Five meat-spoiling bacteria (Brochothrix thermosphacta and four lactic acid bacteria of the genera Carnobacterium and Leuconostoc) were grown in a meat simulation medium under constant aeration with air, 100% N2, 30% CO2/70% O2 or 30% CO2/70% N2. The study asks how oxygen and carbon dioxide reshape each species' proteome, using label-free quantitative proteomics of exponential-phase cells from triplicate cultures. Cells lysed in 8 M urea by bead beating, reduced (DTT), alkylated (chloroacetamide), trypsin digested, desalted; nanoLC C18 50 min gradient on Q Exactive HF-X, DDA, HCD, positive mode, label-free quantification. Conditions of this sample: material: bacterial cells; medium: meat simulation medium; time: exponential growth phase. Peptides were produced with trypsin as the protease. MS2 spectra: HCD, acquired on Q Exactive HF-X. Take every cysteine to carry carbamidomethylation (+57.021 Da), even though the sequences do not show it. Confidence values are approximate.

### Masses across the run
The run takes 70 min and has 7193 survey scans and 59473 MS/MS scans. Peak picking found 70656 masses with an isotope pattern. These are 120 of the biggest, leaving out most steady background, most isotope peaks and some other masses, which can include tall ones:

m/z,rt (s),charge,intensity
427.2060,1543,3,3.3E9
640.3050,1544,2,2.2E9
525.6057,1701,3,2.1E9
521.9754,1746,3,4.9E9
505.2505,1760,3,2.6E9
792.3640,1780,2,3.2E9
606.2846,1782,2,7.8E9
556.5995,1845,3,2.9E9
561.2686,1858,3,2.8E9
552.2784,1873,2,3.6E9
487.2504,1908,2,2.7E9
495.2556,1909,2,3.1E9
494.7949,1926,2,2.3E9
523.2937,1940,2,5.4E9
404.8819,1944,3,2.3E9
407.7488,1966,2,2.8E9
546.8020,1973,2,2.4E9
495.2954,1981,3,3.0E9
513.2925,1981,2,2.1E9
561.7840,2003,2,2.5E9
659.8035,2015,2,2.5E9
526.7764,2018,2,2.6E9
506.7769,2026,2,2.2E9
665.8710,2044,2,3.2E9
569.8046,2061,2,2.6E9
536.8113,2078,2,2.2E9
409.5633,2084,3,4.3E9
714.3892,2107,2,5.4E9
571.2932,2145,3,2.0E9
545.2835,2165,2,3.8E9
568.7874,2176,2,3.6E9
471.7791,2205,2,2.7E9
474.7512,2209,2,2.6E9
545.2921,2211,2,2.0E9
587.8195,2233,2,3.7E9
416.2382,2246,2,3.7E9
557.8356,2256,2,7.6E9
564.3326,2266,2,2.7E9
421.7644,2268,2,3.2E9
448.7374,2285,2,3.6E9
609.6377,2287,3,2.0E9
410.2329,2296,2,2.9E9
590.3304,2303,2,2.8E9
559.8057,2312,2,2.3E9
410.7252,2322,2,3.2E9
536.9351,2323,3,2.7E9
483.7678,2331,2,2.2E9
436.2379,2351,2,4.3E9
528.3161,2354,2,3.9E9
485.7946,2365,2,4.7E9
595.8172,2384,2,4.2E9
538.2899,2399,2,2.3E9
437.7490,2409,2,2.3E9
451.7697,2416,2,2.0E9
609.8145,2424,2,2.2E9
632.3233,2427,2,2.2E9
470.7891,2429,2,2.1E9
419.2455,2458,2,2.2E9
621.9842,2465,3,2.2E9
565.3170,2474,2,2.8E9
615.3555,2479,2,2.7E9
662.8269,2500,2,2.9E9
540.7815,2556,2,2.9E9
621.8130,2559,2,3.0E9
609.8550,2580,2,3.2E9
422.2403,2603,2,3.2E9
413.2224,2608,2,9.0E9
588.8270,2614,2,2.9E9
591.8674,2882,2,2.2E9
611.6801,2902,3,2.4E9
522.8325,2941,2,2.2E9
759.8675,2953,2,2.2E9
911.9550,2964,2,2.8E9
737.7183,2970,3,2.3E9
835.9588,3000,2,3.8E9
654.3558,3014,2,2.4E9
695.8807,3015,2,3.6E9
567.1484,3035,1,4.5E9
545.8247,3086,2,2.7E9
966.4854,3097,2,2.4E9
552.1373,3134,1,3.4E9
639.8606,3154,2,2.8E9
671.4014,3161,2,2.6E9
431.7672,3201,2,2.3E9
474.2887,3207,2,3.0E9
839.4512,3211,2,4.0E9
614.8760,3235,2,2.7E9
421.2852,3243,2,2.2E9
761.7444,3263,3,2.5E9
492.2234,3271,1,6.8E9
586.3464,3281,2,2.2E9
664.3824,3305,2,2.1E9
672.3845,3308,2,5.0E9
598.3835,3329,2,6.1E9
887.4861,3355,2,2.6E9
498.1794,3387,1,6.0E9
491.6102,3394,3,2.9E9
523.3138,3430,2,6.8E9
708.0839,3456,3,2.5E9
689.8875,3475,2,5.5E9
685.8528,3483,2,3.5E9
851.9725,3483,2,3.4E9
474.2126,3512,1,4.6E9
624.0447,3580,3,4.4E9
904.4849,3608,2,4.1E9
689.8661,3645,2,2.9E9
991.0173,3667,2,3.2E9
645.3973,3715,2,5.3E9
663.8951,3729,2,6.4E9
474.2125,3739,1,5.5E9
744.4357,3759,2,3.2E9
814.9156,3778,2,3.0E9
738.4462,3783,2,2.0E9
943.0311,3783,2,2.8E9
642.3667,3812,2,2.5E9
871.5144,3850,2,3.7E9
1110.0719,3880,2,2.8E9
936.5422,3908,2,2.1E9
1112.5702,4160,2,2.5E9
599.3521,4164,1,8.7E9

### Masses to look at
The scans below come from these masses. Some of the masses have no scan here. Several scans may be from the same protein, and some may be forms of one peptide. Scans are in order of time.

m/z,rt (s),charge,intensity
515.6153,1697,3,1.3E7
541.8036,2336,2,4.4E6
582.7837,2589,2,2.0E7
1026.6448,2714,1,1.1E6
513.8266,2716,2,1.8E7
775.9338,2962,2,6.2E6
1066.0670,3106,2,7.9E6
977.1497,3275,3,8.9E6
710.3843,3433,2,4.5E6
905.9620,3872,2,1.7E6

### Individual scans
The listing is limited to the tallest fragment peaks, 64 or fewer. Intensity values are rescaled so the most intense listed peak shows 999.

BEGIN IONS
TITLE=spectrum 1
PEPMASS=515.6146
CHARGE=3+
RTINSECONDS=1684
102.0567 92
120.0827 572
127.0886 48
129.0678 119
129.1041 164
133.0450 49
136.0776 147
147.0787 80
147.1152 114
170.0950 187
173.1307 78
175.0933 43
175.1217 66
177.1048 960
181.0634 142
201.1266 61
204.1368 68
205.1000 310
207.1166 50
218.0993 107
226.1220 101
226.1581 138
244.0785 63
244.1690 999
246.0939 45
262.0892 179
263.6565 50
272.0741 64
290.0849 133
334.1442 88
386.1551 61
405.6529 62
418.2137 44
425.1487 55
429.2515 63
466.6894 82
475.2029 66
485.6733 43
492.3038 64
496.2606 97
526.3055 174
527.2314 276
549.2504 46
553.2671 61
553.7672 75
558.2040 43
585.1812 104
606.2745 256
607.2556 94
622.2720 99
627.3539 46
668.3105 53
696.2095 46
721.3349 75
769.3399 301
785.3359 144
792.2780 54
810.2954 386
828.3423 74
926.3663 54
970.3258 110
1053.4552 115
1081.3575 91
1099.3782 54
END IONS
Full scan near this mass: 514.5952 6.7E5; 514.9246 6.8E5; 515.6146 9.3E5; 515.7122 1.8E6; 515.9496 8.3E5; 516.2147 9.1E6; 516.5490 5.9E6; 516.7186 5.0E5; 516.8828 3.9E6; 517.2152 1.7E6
Assigned peaks: immonium E 102.06, y1-H2O+ 129.10, y1+ 147.12, y2-NH3+ 201.13, y6++ 263.66, y5+ 429.25, b4+ 492.30, y6+ 526.31, y7+ 627.35
Best hit: IIHQPAEETPPGGAK
Probability: 70%
Lower-ranked matches: ILHQPAEETPPGGAK, probability 20%
The I/L forms fit the peaks equally well.
From: Amidohydrolase (CKN69_03310, A0A5F0MHC0)
Looks chimeric with: NM[Oxidation]YGMNER, charge 2, m/z 515.71; its peaks: y1+ 175.12, b2+ 262.09, y3+ 418.21, y4+ 549.25, y5+ 606.27, y6+ 769.34

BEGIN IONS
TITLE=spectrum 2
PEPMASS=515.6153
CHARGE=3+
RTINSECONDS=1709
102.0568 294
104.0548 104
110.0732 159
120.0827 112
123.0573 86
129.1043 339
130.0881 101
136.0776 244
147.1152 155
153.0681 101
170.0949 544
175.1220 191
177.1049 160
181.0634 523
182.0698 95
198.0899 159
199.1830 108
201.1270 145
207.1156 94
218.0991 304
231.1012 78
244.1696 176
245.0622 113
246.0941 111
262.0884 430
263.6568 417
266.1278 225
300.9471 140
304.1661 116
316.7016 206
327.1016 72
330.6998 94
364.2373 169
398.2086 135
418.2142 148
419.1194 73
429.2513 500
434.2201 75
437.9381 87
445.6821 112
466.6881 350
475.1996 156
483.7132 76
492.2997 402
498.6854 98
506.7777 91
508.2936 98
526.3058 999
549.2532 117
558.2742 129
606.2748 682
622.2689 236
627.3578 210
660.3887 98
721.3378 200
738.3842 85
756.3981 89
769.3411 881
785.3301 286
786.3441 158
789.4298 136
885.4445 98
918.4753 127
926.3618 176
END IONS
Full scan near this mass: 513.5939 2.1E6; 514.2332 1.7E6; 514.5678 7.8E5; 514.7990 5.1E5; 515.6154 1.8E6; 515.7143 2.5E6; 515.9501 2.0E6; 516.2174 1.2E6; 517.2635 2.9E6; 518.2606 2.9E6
Assigned peaks: immonium E 102.06, immonium H 110.07, y1-H2O+ 129.10, y1-NH3+ 130.09, y1+ 147.12, a2+ 199.18, y2-NH3+ 201.13, y6++ 263.66, b6++ 330.70, b3+ 364.24, y5+ 429.25, y9-H2O++ 434.22, b4+ 492.30, y6+ 526.31, y7+ 627.36, b6+ 660.39, y8-H2O+ 738.38, y8+ 756.40, b7+ 789.43, y9+ 885.44, b8+ 918.48
Best hit: IIHQPAEETPPGGAK
Probability: 75%
Lower-ranked matches: ILHQPAEETPPGGAK, probability 20%
The I/L forms fit the peaks equally well.
From: Amidohydrolase (CKN69_03310, A0A5F0MHC0)

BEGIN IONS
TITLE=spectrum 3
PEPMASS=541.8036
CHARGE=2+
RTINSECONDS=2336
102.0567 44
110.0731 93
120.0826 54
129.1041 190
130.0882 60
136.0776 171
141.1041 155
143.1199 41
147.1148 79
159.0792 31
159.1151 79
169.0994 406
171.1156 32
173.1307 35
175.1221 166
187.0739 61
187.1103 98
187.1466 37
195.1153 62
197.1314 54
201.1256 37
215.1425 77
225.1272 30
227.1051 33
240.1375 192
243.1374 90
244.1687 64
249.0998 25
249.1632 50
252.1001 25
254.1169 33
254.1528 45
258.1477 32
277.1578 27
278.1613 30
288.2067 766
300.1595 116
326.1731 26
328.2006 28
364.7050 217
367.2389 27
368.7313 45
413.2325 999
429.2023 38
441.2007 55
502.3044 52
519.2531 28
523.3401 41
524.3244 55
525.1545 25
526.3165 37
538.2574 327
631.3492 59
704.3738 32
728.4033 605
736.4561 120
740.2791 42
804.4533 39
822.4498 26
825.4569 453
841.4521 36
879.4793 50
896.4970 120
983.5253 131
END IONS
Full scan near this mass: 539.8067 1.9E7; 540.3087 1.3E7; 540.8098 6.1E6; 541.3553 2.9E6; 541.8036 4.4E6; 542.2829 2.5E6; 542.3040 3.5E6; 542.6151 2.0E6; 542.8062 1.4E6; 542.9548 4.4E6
Assigned peaks: immonium E 102.06, internal-SA 159.08, a2+ 159.12, b2-H2O+ 169.10, y1+ 175.12, b2+ 187.11, internal-PP 195.12, internal-PE 227.11, b3-H2O+ 240.14, b3+ 258.15, y2+ 288.21, internal-PEV 326.17, y6++ 364.71, y7++ 413.23, internal-PEVD 441.20, y4+ 502.30, internal-PPEVD 538.26, y5+ 631.35, y6+ 728.40, y7+ 825.46, y8+ 896.50, y9+ 983.53
Best hit: VSAPPEVDIR
Probability: 99%
Lower-ranked matches: n/a
From: Redox-sensing transcriptional repressor Rex (rex, A0A5F0N036)

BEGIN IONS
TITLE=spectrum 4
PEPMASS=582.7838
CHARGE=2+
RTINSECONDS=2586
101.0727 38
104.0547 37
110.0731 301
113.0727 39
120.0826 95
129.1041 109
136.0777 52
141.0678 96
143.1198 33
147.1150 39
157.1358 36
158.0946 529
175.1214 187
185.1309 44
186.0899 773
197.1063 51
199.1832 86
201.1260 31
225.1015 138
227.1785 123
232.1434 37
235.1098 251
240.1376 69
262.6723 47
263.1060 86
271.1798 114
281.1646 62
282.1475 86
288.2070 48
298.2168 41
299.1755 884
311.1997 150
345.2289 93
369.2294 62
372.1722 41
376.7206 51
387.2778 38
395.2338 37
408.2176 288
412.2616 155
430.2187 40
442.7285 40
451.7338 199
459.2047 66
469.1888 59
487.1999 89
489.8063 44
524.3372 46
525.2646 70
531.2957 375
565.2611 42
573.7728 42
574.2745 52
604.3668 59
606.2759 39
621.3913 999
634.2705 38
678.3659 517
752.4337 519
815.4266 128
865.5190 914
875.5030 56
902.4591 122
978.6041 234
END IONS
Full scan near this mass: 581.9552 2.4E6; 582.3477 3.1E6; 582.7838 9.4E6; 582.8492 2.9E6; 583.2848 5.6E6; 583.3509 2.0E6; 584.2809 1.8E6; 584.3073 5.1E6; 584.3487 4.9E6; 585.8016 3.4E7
Assigned peaks: immonium H 110.07, immonium F 120.08, y1-NH3+ 158.09, y1+ 175.12, y2+ 232.14, a2+ 235.11, b2+ 263.11, y3+ 345.23, internal-FSH 372.17, y7++ 408.22, y8-H2O++ 442.73, y8++ 451.73, a4+ 459.20, b4-H2O+ 469.19, b4+ 487.20, y9++ 525.26, y5+ 531.30, p-H2O++ 573.77, p-NH3++ 574.27, a5+ 606.28, b5+ 634.27, y6+ 678.37, y7+ 815.43, y8+ 902.46
Best hit: DFSHFGELGR
Probability: 99%
Lower-ranked matches: n/a
From: Redox-sensing transcriptional repressor Rex (rex, A0A5F0N036)

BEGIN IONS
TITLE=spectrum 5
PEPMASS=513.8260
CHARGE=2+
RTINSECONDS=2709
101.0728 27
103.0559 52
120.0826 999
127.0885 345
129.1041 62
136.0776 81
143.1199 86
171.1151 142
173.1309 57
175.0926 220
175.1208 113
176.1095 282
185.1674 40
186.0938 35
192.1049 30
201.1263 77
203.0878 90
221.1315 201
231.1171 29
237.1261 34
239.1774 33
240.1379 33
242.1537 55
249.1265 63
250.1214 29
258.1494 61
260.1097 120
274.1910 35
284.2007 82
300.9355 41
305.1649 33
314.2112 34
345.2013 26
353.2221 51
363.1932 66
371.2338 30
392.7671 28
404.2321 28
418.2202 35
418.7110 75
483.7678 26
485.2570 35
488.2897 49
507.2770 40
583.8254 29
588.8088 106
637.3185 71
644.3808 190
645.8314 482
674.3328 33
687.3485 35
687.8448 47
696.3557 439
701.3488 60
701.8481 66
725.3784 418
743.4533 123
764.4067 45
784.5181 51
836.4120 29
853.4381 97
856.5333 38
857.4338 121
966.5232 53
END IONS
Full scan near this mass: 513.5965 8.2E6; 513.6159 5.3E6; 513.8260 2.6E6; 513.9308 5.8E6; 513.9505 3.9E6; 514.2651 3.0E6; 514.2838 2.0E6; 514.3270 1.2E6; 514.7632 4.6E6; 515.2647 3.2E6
Assigned peaks: y1-H2O+ 129.10, a2+ 143.12, b2+ 171.12, b3+ 284.20, y5+ 488.29, y7+ 644.38, y8+ 743.45, y9+ 856.53
Best hit: VAIVGVGNLGK
Probability: 90%
Lower-ranked matches: n/a
From: Redox-sensing transcriptional repressor Rex (rex, A0A5F0N036)
Looks chimeric with: AMGLSLLQPSHASAR, charge 3, m/z 513.62; its peaks: y1+ 175.12, b2+ 203.09, b3+ 260.11, y4+ 404.23, y7+ 725.38, y8+ 853.44, y9+ 966.52

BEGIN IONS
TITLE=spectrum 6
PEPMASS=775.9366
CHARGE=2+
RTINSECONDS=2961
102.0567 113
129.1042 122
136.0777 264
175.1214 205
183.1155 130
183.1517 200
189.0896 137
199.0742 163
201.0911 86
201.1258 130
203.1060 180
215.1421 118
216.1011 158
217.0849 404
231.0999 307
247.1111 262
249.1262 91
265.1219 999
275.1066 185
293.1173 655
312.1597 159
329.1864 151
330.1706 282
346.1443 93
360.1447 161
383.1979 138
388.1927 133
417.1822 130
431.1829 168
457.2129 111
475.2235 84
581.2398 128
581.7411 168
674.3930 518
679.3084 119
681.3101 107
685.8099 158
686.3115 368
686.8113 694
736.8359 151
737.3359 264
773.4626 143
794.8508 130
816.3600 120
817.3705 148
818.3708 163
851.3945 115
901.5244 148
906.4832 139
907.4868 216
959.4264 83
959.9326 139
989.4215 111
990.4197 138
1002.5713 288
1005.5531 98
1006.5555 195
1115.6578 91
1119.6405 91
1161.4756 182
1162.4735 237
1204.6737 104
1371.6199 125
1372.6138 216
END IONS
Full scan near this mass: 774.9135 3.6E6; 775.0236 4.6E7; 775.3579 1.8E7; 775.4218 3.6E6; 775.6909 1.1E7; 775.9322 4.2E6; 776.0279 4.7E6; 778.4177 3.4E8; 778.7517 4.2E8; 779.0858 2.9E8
Assigned peaks: a1+ 102.06, y1+ 175.12, a2+ 249.13, b3-H2O+ 346.14, b4-H2O+ 417.18, y6+ 674.39, y7+ 773.46, y8+ 901.52, y9+ 1002.57, y10+ 1115.66
Best hit: EFSALTQVPSTTIR via the M+1 peak
Probability: 90%
Lower-ranked matches: n/a
From: Redox-sensing transcriptional repressor Rex (rex, A0A5F0N036)

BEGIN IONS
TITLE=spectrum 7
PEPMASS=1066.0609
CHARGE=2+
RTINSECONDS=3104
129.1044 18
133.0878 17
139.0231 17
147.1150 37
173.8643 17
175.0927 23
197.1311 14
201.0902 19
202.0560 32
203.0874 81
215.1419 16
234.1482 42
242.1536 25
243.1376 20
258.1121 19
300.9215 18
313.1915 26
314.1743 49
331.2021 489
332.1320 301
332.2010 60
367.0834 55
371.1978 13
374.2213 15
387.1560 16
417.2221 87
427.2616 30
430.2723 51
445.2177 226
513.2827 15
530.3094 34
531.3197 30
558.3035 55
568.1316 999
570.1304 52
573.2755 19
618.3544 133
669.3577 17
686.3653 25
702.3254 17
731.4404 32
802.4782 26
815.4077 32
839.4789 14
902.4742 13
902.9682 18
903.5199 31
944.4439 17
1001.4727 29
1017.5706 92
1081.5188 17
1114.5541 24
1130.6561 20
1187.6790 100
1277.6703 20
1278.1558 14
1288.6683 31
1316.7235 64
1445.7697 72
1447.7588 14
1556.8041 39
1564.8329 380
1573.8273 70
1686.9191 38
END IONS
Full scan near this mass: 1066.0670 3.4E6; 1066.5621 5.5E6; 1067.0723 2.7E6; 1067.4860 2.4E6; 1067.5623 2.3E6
Assigned peaks: y1-H2O+ 129.10, y1+ 147.12, a2+ 175.09, internal-VP 197.13, internal-AE 201.09, b2+ 203.09, internal-EI-CO 215.14, y2+ 234.15, internal-IQ 242.15, internal-EI 243.14, internal-QE 258.11, y3-H2O+ 313.19, y3-NH3+ 314.17, y3+ 331.20, b3+ 332.13, internal-IQE 371.20, internal-QEE 387.16, a4+ 417.22, internal-AEII 427.26, y4+ 430.27, b4+ 445.22, a5+ 530.31, y5+ 531.32, b5+ 558.30, y6+ 618.35, b6+ 686.37, y7+ 731.44, y8+ 802.48, b7+ 815.41, y9+ 903.52, b8+ 944.44, b9+ 1001.47, y10+ 1017.57, b10+ 1114.55, y11+ 1130.66, y12+ 1187.68, y13+ 1316.72, y14+ 1445.77, y15-NH3+ 1556.80, y15+ 1573.83, y16+ 1686.92
Best hit: MAEIIQEEGINTAISTVPSK
Probability: 90%
Lower-ranked matches: n/a
From: Redox-sensing transcriptional repressor Rex (rex, A0A5F0N036)

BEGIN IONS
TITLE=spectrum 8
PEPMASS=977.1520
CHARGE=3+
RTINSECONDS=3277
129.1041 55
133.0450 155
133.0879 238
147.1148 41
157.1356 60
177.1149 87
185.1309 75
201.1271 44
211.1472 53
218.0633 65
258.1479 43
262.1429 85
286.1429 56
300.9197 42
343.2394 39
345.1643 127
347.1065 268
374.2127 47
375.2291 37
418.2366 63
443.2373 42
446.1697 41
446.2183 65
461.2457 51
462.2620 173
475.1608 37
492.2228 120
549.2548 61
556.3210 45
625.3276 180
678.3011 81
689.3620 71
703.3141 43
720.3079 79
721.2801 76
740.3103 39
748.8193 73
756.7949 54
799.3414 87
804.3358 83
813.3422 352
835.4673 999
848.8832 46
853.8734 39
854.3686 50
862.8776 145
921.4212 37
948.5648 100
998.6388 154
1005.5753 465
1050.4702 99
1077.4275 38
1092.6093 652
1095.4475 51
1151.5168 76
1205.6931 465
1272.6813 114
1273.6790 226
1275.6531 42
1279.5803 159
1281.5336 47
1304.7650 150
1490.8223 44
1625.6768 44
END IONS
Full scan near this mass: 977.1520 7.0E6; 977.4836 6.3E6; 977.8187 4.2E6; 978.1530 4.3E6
Assigned peaks: y1-H2O+ 129.10, immonium C(cam) 133.05, y1+ 147.11, a2+ 157.14, b2+ 185.13, internal-LS 201.13, internal-IP 211.15, internal-CG 218.06, internal-EK 258.15, y2+ 262.14, internal-GEV 286.14, b3+ 345.16, internal-CGE 347.11, internal-PIY 374.21, y3+ 375.23, y7++ 418.24, internal-PIYS 461.25, y4+ 462.26, b5+ 549.25, y5+ 625.33, b6+ 678.30, internal-PIYSID 689.36, b12++ 720.31, b13-NH3++ 740.31, b13++ 748.82, b14-H2O++ 804.34, b14++ 813.34, y7+ 835.47, b15-H2O++ 853.87, b15-NH3++ 854.37, b15++ 862.88, b8+ 921.42, y9+ 1005.58, b9+ 1050.47, y10+ 1092.61, b10+ 1151.52, y11+ 1205.69, b11+ 1279.58, y12+ 1304.77, y14+ 1490.82, b14+ 1625.68
Best hit: IACGFEKDETQCGEVLSGIPIYSIDK
Probability: 99%
Lower-ranked matches: n/a
From: Redox-sensing transcriptional repressor Rex (rex, A0A5F0N036)

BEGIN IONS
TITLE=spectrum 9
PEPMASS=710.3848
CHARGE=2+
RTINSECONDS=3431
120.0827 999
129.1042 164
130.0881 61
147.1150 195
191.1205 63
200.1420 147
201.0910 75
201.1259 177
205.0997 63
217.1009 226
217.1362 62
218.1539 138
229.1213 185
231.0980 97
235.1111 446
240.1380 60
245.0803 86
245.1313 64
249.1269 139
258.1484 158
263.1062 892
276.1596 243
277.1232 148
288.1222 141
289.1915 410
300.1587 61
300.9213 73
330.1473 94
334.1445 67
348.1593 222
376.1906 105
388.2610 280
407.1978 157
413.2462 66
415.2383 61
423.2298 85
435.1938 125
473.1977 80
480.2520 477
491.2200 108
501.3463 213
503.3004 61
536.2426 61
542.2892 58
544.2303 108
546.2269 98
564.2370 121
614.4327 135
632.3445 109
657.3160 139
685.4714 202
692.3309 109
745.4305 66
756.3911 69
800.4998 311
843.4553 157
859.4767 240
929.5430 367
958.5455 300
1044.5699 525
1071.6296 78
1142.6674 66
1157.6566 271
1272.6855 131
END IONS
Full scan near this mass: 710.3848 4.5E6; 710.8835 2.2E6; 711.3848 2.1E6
Assigned peaks: immonium F 120.08, y1-H2O+ 129.10, y1-NH3+ 130.09, y1+ 147.12, y2-H2O+ 200.14, y2-NH3+ 201.13, y2+ 218.15, internal-DL 229.12, a2+ 235.11, internal-DE 245.08, b2+ 263.11, y3+ 289.19, internal-DAL 300.16, b3+ 376.19, y4+ 388.26, internal-DALL 413.25, internal-DLDE 473.20, b4+ 491.22, y5+ 501.35, y6+ 614.43, y7+ 685.47, y8+ 800.50, y9+ 929.54, y10+ 1044.57, y11+ 1157.66, y12+ 1272.69
Best hit: FDLDEDALLVAAK
Probability: 99%
Lower-ranked matches: n/a
From: Amidohydrolase (CKN69_03310, A0A5F0MHC0)

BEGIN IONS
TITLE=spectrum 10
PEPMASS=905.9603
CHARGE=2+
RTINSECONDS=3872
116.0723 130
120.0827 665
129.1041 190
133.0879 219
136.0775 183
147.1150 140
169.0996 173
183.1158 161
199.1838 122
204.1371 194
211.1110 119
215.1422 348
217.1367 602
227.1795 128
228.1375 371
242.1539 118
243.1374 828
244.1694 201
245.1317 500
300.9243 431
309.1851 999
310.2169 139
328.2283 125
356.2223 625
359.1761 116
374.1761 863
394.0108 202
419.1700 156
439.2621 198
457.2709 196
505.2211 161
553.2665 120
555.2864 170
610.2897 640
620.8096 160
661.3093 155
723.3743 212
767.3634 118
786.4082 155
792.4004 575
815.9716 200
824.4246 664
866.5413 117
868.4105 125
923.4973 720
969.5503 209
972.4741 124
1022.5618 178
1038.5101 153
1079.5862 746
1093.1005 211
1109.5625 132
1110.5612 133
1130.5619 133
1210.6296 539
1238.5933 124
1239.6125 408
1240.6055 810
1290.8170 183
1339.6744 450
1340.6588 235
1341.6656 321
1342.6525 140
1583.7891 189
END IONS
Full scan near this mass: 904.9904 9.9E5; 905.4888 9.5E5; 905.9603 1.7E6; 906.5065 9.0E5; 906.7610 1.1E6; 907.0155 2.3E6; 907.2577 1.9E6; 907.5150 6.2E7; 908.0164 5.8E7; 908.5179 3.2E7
Assigned peaks: immonium F 120.08, y1-H2O+ 129.10, y1+ 147.12, y2+ 204.14, b2-NH3+ 211.11, b2+ 228.14, internal-NPF 359.18, internal-PFE 374.18, internal-PFEM 505.22, y5+ 553.27, y6+ 610.29, internal-PFEMGV 661.31, y7+ 723.37, y15++ 792.40, y8+ 824.42, y9+ 923.50, y10+ 1022.56, y11+ 1079.59, y12+ 1210.63, y13+ 1339.67, y15+ 1583.79
Best hit: LNPFEMGVVTIGSFDGK
Probability: 90%
Lower-ranked matches: n/a
From: Amidohydrolase (CKN69_03310, A0A5F0MHC0)

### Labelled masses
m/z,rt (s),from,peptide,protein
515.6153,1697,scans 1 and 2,IIHQPAEETPPGGAK (I or L uncertain),Amidohydrolase (A0A5F0MHC0)
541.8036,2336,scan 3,VSAPPEVDIR,rex
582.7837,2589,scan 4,DFSHFGELGR,rex
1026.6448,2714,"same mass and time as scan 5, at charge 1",VAIVGVGNLGK,rex
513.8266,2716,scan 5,VAIVGVGNLGK,rex
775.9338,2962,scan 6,EFSALTQVPSTTIR via the M+1 peak,rex
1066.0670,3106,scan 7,MAEIIQEEGINTAISTVPSK,rex
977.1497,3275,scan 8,IACGFEKDETQCGEVLSGIPIYSIDK,rex
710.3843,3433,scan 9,FDLDEDALLVAAK,Amidohydrolase (A0A5F0MHC0)
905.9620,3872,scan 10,LNPFEMGVVTIGSFDGK,Amidohydrolase (A0A5F0MHC0)

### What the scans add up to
- Scans 1, 2, 9 and 10: 3 peptides of Amidohydrolase (CKN69_03310, A0A5F0MHC0). These scans cover residues 128-142, 223-239 and 365-377 of its 390 residues.
- Scans 3, 4, 5, 6, 7 and 8: 6 peptides of Redox-sensing transcriptional repressor Rex (rex, A0A5F0N036). These scans cover residues 31-44, 46-55, 81-91, 106-151 and 176-185 of its 209 residues.